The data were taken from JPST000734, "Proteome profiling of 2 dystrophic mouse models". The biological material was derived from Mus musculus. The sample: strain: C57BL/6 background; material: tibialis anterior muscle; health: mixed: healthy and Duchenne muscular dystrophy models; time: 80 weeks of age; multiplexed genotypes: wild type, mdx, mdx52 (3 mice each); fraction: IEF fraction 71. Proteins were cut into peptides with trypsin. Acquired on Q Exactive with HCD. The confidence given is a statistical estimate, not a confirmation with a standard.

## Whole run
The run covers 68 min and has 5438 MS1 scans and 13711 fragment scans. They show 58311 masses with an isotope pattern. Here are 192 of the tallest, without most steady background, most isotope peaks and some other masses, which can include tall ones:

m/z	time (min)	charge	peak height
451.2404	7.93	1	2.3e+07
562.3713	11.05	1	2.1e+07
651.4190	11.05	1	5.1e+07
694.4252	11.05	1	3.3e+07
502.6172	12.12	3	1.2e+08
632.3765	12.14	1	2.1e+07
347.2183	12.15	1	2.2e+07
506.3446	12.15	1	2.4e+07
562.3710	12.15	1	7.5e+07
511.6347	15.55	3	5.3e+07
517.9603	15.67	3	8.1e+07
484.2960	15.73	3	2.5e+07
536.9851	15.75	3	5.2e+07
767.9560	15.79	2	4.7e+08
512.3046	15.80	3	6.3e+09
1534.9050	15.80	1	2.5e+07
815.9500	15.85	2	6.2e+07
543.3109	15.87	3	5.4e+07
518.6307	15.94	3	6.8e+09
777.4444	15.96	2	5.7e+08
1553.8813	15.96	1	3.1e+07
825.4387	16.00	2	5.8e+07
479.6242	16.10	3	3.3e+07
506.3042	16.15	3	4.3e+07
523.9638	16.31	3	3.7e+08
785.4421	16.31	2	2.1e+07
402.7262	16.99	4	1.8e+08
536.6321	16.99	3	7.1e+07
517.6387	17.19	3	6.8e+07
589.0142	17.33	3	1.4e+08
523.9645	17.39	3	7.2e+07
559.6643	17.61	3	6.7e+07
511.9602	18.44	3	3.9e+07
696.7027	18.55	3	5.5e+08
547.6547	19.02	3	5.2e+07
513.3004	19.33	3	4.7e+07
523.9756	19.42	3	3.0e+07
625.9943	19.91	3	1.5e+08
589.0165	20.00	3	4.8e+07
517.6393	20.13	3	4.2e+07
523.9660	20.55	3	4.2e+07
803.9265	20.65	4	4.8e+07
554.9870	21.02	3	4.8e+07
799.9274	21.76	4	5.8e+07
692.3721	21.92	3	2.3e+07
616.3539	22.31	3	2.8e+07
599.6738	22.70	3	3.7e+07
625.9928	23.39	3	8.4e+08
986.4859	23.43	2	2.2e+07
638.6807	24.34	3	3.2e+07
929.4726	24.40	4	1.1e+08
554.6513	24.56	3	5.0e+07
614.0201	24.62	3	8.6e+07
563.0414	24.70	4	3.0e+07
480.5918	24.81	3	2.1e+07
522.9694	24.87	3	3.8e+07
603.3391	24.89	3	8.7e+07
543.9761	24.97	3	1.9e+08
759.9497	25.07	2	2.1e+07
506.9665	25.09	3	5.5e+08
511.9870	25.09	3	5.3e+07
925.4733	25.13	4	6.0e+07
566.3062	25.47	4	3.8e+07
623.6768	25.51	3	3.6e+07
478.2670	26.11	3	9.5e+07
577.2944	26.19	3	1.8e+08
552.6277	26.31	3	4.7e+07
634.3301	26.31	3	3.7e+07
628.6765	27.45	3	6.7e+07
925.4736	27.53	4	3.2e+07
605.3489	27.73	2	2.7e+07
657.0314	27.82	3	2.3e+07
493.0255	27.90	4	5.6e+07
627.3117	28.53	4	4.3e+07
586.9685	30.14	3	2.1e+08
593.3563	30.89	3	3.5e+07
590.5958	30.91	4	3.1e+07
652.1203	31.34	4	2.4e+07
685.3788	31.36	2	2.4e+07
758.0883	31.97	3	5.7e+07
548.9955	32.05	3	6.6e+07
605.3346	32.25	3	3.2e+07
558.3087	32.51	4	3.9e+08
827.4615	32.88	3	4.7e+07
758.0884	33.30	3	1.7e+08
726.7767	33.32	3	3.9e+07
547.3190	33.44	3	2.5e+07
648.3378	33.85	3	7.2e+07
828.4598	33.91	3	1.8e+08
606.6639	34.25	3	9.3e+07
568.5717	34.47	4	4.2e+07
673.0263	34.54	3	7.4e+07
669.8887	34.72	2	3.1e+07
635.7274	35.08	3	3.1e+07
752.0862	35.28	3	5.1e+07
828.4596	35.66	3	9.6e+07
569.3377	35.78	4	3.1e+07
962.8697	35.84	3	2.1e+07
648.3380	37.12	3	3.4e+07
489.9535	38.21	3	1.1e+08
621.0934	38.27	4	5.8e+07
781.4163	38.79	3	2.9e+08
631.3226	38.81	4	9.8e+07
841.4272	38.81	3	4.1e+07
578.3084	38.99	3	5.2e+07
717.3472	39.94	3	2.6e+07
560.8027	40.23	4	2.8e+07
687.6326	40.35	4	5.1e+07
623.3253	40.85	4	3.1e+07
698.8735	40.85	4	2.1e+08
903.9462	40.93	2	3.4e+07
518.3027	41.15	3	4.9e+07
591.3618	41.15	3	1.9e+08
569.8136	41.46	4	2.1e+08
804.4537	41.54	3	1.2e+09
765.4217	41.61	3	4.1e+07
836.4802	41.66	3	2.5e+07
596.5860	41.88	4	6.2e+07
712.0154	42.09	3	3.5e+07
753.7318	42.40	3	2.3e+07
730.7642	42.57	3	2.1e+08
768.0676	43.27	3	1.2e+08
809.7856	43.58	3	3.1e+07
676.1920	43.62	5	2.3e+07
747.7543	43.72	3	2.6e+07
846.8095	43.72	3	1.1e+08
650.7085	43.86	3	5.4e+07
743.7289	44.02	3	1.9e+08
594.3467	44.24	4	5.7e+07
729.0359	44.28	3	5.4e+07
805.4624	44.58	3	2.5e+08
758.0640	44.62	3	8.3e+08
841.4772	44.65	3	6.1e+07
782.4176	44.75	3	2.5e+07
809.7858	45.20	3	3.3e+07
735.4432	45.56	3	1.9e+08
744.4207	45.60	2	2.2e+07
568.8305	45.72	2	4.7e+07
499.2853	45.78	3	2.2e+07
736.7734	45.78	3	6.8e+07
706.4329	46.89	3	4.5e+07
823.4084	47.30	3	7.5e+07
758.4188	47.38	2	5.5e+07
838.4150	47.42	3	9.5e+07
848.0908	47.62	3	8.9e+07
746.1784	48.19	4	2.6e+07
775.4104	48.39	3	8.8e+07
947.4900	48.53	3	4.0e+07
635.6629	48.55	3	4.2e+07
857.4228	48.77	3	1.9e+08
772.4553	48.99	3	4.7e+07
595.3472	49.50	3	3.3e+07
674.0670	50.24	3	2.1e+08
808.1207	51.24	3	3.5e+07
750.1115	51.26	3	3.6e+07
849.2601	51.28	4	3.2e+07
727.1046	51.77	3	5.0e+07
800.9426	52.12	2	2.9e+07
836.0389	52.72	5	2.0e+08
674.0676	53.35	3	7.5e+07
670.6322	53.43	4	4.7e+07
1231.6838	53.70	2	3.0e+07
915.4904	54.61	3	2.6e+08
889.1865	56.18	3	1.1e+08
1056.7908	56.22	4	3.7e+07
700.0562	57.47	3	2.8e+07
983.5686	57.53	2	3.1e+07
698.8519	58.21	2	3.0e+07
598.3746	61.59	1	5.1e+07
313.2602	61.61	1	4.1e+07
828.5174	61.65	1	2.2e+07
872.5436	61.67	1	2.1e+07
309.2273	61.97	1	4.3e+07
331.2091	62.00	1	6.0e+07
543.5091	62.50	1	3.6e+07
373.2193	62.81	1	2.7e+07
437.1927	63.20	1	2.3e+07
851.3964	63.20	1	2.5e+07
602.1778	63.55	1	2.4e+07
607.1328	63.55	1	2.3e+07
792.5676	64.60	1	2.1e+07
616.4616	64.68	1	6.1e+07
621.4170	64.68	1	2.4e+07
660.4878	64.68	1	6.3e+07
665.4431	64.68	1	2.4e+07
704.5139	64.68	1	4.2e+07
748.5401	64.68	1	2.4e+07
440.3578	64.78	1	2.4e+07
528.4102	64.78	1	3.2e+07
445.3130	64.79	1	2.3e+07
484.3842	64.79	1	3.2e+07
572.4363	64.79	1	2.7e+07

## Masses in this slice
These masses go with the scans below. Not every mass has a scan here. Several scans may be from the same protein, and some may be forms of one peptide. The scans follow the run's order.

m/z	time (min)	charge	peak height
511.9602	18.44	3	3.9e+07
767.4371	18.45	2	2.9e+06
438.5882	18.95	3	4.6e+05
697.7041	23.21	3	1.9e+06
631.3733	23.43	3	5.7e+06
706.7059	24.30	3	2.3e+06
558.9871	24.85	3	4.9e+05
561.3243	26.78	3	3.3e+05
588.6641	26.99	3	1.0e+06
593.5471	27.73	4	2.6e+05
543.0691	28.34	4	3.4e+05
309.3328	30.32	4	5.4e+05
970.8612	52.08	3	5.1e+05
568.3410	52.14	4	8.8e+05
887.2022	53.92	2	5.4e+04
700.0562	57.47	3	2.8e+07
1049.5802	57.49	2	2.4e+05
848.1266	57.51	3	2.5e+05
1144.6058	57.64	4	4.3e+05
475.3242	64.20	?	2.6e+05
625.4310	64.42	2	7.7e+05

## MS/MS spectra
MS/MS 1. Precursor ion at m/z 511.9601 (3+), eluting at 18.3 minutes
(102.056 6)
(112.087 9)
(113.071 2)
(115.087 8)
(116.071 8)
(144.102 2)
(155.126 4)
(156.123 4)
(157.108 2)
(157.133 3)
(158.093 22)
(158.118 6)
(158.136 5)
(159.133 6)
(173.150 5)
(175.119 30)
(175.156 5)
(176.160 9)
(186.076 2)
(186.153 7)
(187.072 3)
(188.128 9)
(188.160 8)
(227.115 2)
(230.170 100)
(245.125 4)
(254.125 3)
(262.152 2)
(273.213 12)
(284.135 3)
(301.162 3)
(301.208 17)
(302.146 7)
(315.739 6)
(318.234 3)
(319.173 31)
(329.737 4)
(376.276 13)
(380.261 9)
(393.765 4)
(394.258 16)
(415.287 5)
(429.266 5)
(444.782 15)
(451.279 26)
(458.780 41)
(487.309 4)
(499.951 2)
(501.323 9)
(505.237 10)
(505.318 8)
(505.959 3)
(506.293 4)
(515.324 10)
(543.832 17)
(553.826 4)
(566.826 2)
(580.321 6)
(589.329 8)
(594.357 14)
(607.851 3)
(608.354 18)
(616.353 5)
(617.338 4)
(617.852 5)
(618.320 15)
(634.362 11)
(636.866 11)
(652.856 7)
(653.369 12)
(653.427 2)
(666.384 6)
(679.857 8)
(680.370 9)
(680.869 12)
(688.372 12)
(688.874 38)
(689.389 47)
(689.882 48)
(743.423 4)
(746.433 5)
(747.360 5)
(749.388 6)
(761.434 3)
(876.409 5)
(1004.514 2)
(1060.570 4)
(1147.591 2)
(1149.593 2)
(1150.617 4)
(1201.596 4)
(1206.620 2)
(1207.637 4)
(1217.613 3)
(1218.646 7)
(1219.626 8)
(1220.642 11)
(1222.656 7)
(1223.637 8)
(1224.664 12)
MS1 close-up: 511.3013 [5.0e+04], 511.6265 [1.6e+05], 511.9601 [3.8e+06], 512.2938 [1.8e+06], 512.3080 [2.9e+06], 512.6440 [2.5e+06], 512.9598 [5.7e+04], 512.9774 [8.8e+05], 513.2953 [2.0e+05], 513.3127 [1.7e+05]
Peptide call: (tmt)-AK(tmt)EELGEGSR
Est. probability: 0.99
Source protein: Trimeric intracellular cation channel type A (Tmem38a, Q3TMP8)
Marked peaks: immonium E (102.056), immonium R-17 (112.087), y1-18 (157.108), y1-17 (158.093), y1 (175.119), cleaved tag (230.170), y2-17 (245.125), y2 (262.152), a1 (273.213), y3-18 (301.162), b1 (301.208), y3-17 (302.146), y3 (319.173), b2^2+ (329.737), b3^2+ (394.258), b4^2+ (458.780), y5 (505.237), parent-18^3+ (505.959), parent-18^3+ iso1 (506.293), b5^2+ (515.324), b6^2+ (543.832), b7^2+ (608.354), internal K(tmt)EE (616.353), y9^2+ (617.338), y6 (618.320), b8^2+ (636.866), y7 (747.360), y8 (876.409)

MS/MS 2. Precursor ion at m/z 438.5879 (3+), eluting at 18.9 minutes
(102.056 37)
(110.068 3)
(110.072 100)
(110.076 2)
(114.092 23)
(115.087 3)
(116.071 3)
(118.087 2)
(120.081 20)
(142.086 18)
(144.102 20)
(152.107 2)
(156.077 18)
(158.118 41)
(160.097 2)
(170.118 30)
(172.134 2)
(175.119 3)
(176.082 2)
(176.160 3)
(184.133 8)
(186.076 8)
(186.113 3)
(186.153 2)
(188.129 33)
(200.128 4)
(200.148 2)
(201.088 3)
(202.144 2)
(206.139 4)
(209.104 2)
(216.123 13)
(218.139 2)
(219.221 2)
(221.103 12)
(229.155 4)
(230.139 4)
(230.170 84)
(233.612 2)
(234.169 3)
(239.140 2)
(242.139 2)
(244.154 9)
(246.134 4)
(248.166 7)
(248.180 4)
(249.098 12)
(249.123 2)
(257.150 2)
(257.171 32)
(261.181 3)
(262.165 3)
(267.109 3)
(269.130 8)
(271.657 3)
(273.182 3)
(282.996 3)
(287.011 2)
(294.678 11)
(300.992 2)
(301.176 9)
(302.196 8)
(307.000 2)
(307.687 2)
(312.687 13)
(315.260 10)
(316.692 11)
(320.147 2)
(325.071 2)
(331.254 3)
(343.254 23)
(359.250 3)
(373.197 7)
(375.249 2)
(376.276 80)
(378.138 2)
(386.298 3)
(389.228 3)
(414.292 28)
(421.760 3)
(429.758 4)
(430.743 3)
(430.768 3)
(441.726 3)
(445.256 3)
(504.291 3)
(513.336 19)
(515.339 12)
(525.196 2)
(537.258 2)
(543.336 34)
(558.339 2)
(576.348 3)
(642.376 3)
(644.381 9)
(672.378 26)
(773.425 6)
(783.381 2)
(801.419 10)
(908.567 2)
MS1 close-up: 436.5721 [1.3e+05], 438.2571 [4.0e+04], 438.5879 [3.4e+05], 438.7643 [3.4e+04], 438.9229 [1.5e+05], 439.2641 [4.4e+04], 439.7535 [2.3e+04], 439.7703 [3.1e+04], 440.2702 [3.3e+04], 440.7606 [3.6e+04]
Peptide call: (tmt)-LAEEEHK(tmt)
Est. probability: 0.95
Source protein: Peptidyl-prolyl cis-trans isomerase FKBP4 (Fkbp4, P30416)
Marked peaks: immonium E (102.056), immonium H (110.072), cleaved tag (230.170), y2^2+ (257.171), y3-18^2+ (312.687), a1 (315.260), b1 (343.254), y1-17 (359.250), y1 (376.276), a2 (386.298), b2 (414.292), y5-18^2+ (441.726), y2 (513.336), a3 (515.339), internal EEEH (525.196), b3 (543.336), y3 (642.376), a4 (644.381), b4 (672.378), a5 (773.425), b5 (801.419)

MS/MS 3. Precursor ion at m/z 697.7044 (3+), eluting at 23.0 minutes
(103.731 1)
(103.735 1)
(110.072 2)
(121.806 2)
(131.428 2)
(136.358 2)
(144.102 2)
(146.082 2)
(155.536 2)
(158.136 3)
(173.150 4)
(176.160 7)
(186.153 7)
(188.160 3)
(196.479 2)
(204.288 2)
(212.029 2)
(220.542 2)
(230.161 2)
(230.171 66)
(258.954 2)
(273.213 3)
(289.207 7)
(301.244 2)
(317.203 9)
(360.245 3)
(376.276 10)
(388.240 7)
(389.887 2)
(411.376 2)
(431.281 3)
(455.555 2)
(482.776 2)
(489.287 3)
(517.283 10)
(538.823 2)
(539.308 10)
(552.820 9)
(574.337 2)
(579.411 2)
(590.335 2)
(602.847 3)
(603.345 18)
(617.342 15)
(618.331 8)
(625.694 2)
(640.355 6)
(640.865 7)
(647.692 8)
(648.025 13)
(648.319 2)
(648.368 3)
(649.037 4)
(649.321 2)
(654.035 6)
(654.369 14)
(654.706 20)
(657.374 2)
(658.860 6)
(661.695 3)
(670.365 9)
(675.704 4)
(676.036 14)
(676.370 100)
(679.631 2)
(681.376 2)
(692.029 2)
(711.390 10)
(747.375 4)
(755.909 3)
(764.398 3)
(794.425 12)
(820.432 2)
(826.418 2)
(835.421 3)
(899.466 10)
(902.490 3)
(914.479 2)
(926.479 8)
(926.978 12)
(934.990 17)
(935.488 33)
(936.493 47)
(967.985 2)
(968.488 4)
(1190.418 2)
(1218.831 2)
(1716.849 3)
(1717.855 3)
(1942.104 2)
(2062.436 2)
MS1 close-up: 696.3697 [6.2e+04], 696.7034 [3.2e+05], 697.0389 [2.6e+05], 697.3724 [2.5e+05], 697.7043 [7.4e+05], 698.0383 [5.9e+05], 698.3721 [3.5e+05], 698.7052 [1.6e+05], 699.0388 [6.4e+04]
Peptide call: (tmt)-SAETEK(tmt)EM(ox)ATM(diox)K(tmt)
Est. probability: 0.90
Source protein: Myosin-2 (Myh2, G3UW82) (or a close relative)
Marked peaks: cleaved tag (230.171), a1 (289.207), b1 (317.203), a2 (360.245), y1 (376.276), b2 (388.240), a3 (489.287), b3 (517.283), y2 (539.308), b6^2+ (552.820), a4 (590.335), b7^2+ (617.342), b4 (618.331), y3 (640.355), parent-64^3+ (676.370), parent-17^3+ (692.029), y4 (711.390), b5 (747.375), y5-64 (794.425)

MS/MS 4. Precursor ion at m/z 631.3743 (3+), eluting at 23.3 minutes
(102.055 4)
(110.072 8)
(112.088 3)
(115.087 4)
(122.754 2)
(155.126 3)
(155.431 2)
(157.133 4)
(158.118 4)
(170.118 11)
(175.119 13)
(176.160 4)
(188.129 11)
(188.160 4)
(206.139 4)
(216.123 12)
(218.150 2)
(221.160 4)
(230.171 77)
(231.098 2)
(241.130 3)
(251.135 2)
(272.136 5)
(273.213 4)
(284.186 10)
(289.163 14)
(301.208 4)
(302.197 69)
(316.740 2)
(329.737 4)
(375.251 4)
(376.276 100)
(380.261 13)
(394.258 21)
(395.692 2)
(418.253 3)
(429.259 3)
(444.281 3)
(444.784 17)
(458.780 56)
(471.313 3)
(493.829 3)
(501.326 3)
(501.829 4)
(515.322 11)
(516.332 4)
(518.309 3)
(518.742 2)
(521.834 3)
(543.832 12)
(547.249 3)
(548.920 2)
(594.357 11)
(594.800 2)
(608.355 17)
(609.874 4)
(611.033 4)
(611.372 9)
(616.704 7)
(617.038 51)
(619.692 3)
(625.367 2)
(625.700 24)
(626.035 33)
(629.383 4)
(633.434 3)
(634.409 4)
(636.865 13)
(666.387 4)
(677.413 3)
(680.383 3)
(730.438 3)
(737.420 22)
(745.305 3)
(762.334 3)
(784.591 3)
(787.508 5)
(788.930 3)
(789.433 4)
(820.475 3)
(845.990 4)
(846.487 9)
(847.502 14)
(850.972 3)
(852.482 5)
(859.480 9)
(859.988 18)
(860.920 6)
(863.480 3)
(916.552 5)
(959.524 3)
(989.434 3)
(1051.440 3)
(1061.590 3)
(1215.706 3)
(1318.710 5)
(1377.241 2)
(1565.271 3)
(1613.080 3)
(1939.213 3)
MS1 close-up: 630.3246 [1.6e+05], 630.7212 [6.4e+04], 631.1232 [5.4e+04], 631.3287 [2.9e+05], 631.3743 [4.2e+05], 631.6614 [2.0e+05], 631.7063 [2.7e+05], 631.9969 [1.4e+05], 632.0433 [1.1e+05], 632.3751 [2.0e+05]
Peptide call: (tmt)-AK(tmt)EELGEGSRK(tmt) picked at isotope +1
Est. probability: 0.90
Source protein: Trimeric intracellular cation channel type A (Tmem38a, Q3TMP8)
Marked peaks: immonium E (102.055), immonium R-17 (112.088), cleaved tag (230.171), a1 (273.213), b1 (301.208), b2^2+ (329.737), y1 (376.276), b3^2+ (394.258), b4^2+ (458.780), b5^2+ (515.322), b6^2+ (543.832), b7^2+ (608.355), parent-17^3+ (625.367), parent-17^3+ iso1 (625.700), parent-17^3+ iso2 (626.035), b8^2+ (636.865), b9^2+ (680.383), b3 (787.508), b4 (916.552), b7 (1215.706)

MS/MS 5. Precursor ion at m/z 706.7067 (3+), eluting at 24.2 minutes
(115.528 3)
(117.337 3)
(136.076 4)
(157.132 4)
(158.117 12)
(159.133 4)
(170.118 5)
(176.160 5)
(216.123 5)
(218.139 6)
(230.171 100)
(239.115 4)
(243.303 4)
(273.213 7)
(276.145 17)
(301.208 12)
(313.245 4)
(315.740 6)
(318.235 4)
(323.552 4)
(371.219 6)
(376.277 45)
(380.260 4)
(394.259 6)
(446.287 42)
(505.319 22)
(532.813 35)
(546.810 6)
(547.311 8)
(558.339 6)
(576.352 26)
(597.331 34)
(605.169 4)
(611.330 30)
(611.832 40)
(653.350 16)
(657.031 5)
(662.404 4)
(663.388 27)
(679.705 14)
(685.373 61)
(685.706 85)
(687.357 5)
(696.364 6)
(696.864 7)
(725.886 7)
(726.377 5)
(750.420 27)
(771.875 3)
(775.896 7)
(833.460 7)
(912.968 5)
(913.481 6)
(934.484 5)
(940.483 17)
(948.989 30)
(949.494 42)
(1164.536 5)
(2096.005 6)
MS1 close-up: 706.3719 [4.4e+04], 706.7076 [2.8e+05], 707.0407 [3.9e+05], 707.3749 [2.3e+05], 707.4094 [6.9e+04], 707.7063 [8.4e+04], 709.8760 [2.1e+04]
Peptide call: (tmt)-AK(tmt)ESW(diox)EM(ox)SSAEK(tmt)
Est. probability: 0.85
Source protein: Peptidyl-prolyl cis-trans isomerase FKBP4 (Fkbp4, P30416)
Marked peaks: cleaved tag (230.171), a1 (273.213), b1 (301.208), y1 (376.277), b3^2+ (394.259), y2 (505.319), b5^2+ (546.810), b5^2+ iso1 (547.311), y3 (576.352), b6^2+ (611.330), b6^2+ iso1 (611.832), y4 (663.388), parent-64^3+ (685.373), parent-64^3+ iso1 (685.706), y5 (750.420), b9^2+ (771.875), y6-64 (833.460)

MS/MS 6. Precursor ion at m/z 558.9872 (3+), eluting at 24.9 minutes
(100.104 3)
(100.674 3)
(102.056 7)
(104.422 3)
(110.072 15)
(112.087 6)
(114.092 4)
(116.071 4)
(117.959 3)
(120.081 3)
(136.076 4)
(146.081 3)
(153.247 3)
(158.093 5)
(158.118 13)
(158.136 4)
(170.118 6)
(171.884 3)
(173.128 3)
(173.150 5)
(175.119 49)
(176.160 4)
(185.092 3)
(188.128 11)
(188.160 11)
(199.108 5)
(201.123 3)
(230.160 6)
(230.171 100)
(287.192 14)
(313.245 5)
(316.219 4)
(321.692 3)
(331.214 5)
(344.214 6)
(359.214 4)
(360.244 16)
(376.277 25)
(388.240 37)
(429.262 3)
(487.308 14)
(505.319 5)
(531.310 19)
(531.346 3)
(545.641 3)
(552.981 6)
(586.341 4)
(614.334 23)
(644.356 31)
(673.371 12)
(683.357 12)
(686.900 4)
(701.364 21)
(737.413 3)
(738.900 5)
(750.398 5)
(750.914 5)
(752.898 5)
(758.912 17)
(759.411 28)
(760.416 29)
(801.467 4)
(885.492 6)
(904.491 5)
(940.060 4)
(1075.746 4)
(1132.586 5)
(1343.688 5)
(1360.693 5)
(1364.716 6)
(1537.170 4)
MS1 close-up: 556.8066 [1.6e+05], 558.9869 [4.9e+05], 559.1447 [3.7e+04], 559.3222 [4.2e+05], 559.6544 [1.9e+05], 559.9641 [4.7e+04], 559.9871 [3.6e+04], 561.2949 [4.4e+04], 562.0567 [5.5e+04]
Peptide call: (tmt)-GTPESLAEK(tmt)ER
Est. probability: 0.99
Source protein: Transcription factor SOX-5 (Sox5, P35710) (or a close relative)
Marked peaks: immonium E (102.056), immonium R-17 (112.087), y1-17 (158.093), y1 (175.119), cleaved tag (230.171), b1 (287.192), y3^2+ (331.214), a2 (360.244), b2 (388.240), y7^2+ (531.310), parent-18^3+ (552.981), a4 (586.341), b4 (614.334), y9^2+ (644.356), a5 (673.371), b5-18 (683.357), b5 (701.364), b10^2+ (750.914), b7 (885.492)

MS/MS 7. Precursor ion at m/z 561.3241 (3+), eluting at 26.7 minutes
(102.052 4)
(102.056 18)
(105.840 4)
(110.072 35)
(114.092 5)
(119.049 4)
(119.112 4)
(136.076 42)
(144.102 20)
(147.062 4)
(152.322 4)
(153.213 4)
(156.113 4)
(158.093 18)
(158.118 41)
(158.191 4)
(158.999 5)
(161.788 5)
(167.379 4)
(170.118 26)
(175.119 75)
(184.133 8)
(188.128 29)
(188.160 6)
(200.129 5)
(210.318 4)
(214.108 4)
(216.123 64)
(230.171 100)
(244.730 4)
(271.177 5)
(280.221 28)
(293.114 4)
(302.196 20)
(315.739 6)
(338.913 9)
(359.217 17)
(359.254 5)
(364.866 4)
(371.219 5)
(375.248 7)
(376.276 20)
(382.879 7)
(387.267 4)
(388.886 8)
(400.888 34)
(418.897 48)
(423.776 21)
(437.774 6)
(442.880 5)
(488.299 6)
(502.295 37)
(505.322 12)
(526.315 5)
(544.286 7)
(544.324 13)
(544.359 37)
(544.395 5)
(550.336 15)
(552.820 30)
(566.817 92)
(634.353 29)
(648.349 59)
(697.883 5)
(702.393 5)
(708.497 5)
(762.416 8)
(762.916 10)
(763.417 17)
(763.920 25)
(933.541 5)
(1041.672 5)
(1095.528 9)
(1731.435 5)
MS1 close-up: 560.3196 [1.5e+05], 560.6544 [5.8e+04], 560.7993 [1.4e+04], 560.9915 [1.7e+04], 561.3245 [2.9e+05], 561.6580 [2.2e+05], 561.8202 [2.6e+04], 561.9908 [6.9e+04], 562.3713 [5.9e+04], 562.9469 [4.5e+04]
Peptide call: (tmt)-K(tmt)ASEEEYVIR
Est. probability: 0.99
Source protein: Rho guanine nucleotide exchange factor 6 (Arhgef6, Q8K4I3)
Marked peaks: immonium E (102.056), immonium Y (136.076), y1-17 (158.093), y1 (175.119), cleaved tag (230.171), y2-17 (271.177), b4^2+ (437.774), b5^2+ (502.295), y4 (550.336), b6^2+ (566.817), b7^2+ (648.349), b8^2+ (697.883), y9 (1095.528)

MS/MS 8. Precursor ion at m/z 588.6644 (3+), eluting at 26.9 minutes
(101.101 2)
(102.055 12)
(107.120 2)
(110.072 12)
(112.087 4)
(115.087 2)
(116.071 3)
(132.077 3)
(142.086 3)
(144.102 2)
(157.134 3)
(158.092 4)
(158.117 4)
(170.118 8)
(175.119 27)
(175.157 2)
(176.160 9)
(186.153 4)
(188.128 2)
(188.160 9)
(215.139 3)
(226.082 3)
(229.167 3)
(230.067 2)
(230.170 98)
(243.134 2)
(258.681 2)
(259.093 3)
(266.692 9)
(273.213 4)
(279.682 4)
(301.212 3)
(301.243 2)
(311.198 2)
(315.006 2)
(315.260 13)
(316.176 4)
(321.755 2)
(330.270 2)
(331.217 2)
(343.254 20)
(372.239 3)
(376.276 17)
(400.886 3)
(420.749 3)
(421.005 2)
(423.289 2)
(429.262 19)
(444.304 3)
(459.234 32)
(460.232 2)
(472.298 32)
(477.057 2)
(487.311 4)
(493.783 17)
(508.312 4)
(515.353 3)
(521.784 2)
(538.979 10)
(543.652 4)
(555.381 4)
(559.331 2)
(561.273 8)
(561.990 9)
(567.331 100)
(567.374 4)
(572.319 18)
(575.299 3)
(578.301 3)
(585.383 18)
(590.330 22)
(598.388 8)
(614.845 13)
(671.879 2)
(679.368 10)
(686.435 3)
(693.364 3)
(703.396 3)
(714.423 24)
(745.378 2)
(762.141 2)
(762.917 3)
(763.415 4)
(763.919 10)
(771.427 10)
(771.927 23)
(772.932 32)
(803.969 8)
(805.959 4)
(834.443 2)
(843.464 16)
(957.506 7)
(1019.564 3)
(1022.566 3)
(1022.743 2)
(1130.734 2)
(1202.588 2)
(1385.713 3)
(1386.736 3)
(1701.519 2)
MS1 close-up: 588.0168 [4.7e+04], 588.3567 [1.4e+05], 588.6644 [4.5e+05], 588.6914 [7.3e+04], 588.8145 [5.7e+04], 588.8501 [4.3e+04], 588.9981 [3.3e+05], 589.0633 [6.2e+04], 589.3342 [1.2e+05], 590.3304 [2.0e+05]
Peptide call: (tmt)-LELEENQM(ox)K(tmt)R
Est. probability: 0.99
Source protein: ATP-binding cassette sub-family F member 2 (Abcf2, Q99LE6)
Marked peaks: immonium E (102.055), immonium R-17 (112.087), y1-17 (158.092), y1 (175.119), cleaved tag (230.170), y2^2+ (266.692), a1 (315.260), b1 (343.254), a2 (444.304), b2 (472.298), y2-17 (515.353), parent-64^3+ (567.331), b3-18 (567.374), b3 (585.383), b4 (714.423), b5 (843.464), b6 (957.506)

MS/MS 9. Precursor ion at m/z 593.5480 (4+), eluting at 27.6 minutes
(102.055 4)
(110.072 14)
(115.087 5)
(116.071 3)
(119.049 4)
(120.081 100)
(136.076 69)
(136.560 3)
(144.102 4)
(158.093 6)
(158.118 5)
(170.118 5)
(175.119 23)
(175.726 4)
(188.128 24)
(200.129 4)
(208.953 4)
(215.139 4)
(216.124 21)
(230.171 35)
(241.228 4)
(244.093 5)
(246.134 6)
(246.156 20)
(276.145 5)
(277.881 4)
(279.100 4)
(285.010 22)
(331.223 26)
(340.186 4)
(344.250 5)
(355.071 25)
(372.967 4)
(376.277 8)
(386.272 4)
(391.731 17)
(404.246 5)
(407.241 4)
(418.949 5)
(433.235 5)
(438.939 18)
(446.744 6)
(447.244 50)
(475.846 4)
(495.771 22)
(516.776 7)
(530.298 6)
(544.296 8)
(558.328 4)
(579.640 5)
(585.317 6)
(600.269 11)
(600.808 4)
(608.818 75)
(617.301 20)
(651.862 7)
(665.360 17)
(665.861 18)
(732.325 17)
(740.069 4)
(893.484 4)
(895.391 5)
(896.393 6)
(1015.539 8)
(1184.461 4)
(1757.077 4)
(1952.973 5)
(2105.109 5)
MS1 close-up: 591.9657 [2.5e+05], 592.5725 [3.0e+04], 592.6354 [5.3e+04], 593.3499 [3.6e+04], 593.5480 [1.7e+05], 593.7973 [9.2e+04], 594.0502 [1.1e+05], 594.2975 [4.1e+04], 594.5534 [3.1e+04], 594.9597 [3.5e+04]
Peptide call: (tmt)-RPEHSGPPELFYDQNEAR
Est. probability: 0.99
Source protein: 18S rRNA (guanine-N(7))-methyltransferase (Bud23, Q9CY21)
Marked peaks: immonium E (102.055), immonium H (110.072), immonium F (120.081), immonium Y (136.076), y1-17 (158.093), y1 (175.119), cleaved tag (230.171), internal DQ (244.093), y2 (246.156), internal YD (279.100), internal PEL (340.186), b1 (386.272), b6^2+ (447.244), b7^2+ (495.771), b8^2+ (544.296), y5-17 (600.269), b9^2+ (608.818), y5 (617.301), b10^2+ (665.360), b10^2+ iso1 (665.861), y6 (732.325), b6 (893.484), y7 (895.391), y7 iso1 (896.393)

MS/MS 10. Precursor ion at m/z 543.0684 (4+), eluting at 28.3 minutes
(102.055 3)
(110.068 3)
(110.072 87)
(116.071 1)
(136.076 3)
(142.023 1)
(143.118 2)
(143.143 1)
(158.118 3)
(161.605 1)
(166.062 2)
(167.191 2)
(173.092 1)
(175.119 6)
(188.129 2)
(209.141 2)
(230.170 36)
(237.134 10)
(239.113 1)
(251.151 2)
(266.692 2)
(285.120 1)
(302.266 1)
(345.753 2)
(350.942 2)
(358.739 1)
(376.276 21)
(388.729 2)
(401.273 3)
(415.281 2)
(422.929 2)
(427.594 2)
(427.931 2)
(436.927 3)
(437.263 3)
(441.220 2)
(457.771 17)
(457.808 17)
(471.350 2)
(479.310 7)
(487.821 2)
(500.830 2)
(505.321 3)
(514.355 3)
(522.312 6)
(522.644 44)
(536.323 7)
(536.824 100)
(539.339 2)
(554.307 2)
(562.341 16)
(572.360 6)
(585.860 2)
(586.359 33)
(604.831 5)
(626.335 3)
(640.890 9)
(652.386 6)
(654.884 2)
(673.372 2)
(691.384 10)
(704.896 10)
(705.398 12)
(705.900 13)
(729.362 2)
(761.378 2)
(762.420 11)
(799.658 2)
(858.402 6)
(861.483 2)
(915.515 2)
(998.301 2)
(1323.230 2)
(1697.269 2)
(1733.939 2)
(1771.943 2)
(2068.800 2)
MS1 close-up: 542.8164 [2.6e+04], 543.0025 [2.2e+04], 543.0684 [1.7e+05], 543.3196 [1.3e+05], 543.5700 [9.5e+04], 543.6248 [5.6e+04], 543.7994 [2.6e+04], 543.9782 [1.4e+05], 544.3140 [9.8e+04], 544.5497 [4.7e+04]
Peptide call: (tmt)-EK(tmt)LQDVHVAEGEK(tmt)
Est. probability: 0.99
Source protein: Myosin light chain kinase, smooth muscle (Mylk, Q6PDN3)
Marked peaks: immonium E (102.055), immonium H (110.072), internal VH-28 (209.141), cleaved tag (230.170), internal VH (237.134), b2^2+ (358.739), y1 (376.276), b3^2+ (415.281), b7^3+ (436.927), b7^3+ iso1 (437.263), internal K(tmt)L (471.350), b4^2+ (479.310), y2 (505.321), b5^2+ (536.824), y3 (562.341), b6^2+ (586.359), b7^2+ (654.884), y4-18 (673.372), y4 (691.384), y5 (762.420), y6 (861.483)

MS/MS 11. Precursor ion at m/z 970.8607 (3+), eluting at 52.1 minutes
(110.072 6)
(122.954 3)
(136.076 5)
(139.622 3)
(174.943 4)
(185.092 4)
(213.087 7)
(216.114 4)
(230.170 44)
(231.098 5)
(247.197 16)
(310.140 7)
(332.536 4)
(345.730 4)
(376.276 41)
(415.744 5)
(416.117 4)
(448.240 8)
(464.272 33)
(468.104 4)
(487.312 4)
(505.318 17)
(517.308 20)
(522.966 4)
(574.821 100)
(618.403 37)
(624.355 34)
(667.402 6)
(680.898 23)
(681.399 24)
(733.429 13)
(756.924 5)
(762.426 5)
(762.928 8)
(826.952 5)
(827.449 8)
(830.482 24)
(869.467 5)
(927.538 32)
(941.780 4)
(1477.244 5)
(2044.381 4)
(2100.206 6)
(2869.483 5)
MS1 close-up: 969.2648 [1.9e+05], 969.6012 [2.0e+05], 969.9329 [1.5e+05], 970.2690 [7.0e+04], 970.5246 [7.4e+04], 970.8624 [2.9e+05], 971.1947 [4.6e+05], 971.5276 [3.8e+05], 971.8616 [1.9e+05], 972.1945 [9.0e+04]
Peptide call: (tmt)-W(diox)LK(tmt)DDVLYETETPPDLEK(tmt)
Est. probability: 0.90
Source protein: Myomesin 2 (Myom2, Q14BI5)
Marked peaks: immonium Y (136.076), internal PD-28 (185.092), internal PD (213.087), cleaved tag (230.170), internal ET (231.098), internal PPD (310.140), y1 (376.276), y5^2+ (415.744), b1 (448.240), y6^2+ (464.272), y2-18 (487.312), y2 (505.318), b4^2+ (517.308), b5^2+ (574.821), y3 (618.403), b6^2+ (624.355), b7^2+ (680.898), b7^2+ iso1 (681.399), y4 (733.429), b8^2+ (762.426), b8^2+ iso1 (762.928), b9^2+ (826.952), b9^2+ iso1 (827.449), y5 (830.482), y6 (927.538)

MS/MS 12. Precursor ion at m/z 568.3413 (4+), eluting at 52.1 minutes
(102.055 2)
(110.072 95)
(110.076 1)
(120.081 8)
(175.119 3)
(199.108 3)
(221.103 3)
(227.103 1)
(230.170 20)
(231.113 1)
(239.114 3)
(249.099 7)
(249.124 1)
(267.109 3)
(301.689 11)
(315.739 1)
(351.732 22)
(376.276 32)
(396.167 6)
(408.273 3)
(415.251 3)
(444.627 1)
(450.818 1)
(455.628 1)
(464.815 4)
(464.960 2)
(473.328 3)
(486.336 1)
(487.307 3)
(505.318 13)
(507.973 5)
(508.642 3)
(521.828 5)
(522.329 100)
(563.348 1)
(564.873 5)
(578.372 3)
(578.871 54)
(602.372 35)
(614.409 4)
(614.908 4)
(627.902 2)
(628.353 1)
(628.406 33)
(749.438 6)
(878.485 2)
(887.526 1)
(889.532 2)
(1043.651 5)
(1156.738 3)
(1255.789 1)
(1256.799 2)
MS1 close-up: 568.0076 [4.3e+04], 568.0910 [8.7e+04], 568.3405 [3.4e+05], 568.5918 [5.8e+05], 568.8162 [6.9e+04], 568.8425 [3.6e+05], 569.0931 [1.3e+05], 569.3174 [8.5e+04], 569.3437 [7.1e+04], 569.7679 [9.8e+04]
Peptide call: (tmt)-K(tmt)DILDLVHEFPEK(tmt)
Est. probability: 0.99
Source protein: Oxidoreductase NAD-binding domain-containing protein 1 (Oxnad1, Q8VE38)
Marked peaks: immonium E (102.055), immonium H (110.072), immonium F (120.081), internal PE-28 (199.108), internal PE (227.103), cleaved tag (230.170), internal HE-28 (239.114), internal HE-18 (249.099), internal HE (267.109), y3^2+ (301.689), b2^2+ (351.732), y1 (376.276), b3^2+ (408.273), b4^2+ (464.815), b8^3+ (464.960), y2-18 (487.307), y2 (505.318), b9^3+ (507.973), b5^2+ (522.329), b6^2+ (578.871), y3 (602.372), b7^2+ (628.406), y4 (749.438), y5 (878.485), b5 (1043.651), b6 (1156.738)

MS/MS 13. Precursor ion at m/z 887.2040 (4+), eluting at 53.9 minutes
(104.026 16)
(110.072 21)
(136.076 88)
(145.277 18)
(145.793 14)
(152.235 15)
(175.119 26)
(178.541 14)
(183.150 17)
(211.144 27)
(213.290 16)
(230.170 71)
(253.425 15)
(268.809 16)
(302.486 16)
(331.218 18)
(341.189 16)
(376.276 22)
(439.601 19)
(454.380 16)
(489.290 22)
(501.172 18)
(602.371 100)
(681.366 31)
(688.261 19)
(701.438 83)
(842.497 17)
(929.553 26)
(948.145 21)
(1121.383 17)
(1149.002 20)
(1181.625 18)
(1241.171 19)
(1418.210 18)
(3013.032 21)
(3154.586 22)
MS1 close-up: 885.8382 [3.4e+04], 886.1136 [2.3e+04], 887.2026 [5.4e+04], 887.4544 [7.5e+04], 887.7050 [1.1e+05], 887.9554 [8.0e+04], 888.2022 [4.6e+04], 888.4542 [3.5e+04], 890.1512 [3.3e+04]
Peptide call: none found

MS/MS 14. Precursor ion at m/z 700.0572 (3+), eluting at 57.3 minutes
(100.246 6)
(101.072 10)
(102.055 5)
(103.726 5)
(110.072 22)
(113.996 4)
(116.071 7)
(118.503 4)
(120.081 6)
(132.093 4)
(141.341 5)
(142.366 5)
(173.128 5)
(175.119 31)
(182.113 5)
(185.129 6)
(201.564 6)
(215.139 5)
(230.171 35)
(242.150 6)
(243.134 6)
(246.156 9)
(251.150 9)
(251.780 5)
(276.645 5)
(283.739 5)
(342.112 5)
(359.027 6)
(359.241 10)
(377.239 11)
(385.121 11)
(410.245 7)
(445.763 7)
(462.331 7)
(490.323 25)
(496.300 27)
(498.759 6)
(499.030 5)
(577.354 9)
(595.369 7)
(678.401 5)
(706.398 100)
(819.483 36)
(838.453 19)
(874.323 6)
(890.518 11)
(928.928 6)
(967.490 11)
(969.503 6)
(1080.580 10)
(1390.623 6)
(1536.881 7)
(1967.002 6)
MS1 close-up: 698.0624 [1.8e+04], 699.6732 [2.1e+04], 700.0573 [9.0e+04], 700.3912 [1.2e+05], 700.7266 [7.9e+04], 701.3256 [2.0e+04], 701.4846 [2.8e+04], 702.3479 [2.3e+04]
Peptide call: (tmt)-FLSELAQLEENVHLAR
Est. probability: 0.99
Source protein: Myomesin 2 (Myom2, Q14BI5)
Marked peaks: immonium Q (101.072), immonium E (102.055), immonium H (110.072), immonium F (120.081), y1 (175.119), internal LA (185.129), internal EL-28 (215.139), cleaved tag (230.171), internal QL (242.150), internal EL (243.134), y2 (246.156), internal HL (251.150), y3 (359.241), b1 (377.239), a2 (462.331), b2 (490.323), y4 (496.300), b3 (577.354), y5 (595.369), a4 (678.401), b4 (706.398), b5 (819.483), y7 (838.453), b6 (890.518), y8 (967.490), y9 (1080.580)

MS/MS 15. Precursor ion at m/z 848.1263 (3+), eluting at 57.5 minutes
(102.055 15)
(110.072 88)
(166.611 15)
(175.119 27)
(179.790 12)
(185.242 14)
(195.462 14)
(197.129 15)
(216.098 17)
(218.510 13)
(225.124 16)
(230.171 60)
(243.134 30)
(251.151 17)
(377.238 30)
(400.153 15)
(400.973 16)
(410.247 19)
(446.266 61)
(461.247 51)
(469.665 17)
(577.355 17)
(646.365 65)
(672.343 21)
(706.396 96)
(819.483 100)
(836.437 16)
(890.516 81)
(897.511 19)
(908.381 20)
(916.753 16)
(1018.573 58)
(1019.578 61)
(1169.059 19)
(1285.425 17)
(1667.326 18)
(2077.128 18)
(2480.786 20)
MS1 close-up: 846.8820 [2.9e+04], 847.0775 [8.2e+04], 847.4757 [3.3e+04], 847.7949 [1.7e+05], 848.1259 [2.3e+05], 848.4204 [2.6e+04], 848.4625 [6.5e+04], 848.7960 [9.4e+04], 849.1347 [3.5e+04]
Peptide call: (tmt)-FLSELAQLEEN(deam)VHLARSQAR picked at isotope +1
Est. probability: 0.55
Alternative assignments: (tmt)-FLSELAQLEENVHLARSQ(deam)AR picked at isotope +1 - 0.30
Source protein: Myomesin 2 (Myom2, Q14BI5)
Marked peaks, taking the likeliest candidate: immonium E (102.055), immonium H (110.072), y1 (175.119), internal SQ (216.098), internal EL-18 (225.124), cleaved tag (230.171), internal EL (243.134), internal HL (251.151), b1 (377.238), y4 (461.247), b3 (577.355), b4 (706.396), b5 (819.483), b6 (890.516), b7 (1018.573), y9-18 (1019.578)

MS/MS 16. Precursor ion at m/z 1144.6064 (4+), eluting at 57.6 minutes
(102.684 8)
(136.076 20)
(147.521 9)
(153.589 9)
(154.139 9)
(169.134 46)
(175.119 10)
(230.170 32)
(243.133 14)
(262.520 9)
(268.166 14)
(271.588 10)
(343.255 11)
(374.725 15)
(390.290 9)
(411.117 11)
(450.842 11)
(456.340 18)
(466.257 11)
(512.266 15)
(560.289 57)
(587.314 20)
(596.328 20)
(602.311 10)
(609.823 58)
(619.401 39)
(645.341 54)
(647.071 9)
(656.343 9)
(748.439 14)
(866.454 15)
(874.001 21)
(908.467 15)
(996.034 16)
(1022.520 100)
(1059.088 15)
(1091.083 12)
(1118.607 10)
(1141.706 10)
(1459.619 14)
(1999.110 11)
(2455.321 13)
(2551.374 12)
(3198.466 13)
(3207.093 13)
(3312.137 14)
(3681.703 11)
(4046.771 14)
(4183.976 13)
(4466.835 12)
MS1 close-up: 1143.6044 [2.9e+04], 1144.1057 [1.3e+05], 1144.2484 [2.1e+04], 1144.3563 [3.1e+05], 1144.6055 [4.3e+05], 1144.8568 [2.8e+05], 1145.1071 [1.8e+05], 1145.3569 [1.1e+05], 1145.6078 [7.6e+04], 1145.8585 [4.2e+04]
Peptide call: (tmt)-LLYEC(cam)NPVAYIIEQAGGM(ox)ATTGTQPVLDVK(tmt)PESIHQR picked at isotope +2
Est. probability: 0.85
Source protein: Fructose-1,6-bisphosphatase isozyme 2 (Fbp2, P70695)
Marked peaks: immonium Y (136.076), y1 (175.119), cleaved tag (230.170), internal PVA (268.166), b1 (343.255), b2 (456.340), b3 (619.401), b4 (748.439), y7 (866.454), y13^2+ (874.001), b5 (908.467), b6 (1022.520), y17-17^2+ (1059.088)

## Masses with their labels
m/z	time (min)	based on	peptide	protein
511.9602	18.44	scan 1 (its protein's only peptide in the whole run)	(tmt)-AK(tmt)EELGEGSR	Tmem38a (rests on one peptide)
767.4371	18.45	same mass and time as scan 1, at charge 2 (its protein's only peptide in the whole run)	(tmt)-AK(tmt)EELGEGSR	Tmem38a (rests on one peptide)
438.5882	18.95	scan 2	(tmt)-LAEEEHK(tmt)	Fkbp4
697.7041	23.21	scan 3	(tmt)-SAETEK(tmt)EM(ox)ATM(diox)K(tmt)	Myh2 (or a close relative)
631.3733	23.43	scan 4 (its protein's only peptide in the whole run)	(tmt)-AK(tmt)EELGEGSRK(tmt) picked at isotope +1	Tmem38a (rests on one peptide)
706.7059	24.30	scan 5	(tmt)-AK(tmt)ESW(diox)EM(ox)SSAEK(tmt)	Fkbp4
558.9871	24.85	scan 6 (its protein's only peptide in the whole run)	(tmt)-GTPESLAEK(tmt)ER	Sox5 (or a close relative) (rests on one peptide)
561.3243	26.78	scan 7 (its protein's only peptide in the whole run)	(tmt)-K(tmt)ASEEEYVIR	Arhgef6 (rests on one peptide)
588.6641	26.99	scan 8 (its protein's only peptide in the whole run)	(tmt)-LELEENQM(ox)K(tmt)R	Abcf2 (rests on one peptide)
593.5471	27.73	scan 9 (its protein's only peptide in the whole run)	(tmt)-RPEHSGPPELFYDQNEAR	Bud23 (rests on one peptide)
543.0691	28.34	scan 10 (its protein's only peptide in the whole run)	(tmt)-EK(tmt)LQDVHVAEGEK(tmt)	Mylk (rests on one peptide)
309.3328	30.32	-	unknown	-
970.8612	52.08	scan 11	(tmt)-W(diox)LK(tmt)DDVLYETETPPDLEK(tmt)	Myom2
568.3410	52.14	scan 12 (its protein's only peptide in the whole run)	(tmt)-K(tmt)DILDLVHEFPEK(tmt)	Oxnad1 (rests on one peptide)
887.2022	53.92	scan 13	unknown	-
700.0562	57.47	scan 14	(tmt)-FLSELAQLEENVHLAR	Myom2
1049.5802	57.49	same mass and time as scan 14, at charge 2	(tmt)-FLSELAQLEENVHLAR	Myom2
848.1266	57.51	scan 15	(tmt)-FLSELAQLEEN(deam)VHLARSQAR picked at isotope +1 (uncertain)	Myom2
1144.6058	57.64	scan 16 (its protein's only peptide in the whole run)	(tmt)-LLYEC(cam)NPVAYIIEQAGGM(ox)ATTGTQPVLDVK(tmt)PESIHQR picked at isotope +2	Fbp2 (rests on one peptide)
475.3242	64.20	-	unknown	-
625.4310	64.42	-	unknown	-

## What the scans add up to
- Scans 1 and 4: 2 peptides of Trimeric intracellular cation channel type A (Tmem38a, Q3TMP8). These scans cover residues 281-291 of its 298 residues.
- Scans 2 and 5: 2 peptides of Peptidyl-prolyl cis-trans isomerase FKBP4 (Fkbp4, P30416). These scans cover residues 255-266 and 418-424 of its 458 residues.
- Scans 11, 14 and 15: 3 peptides of Myomesin 2 (Myom2, Q14BI5). These scans cover residues 104-123 and 1163-1180 of its 1463 residues.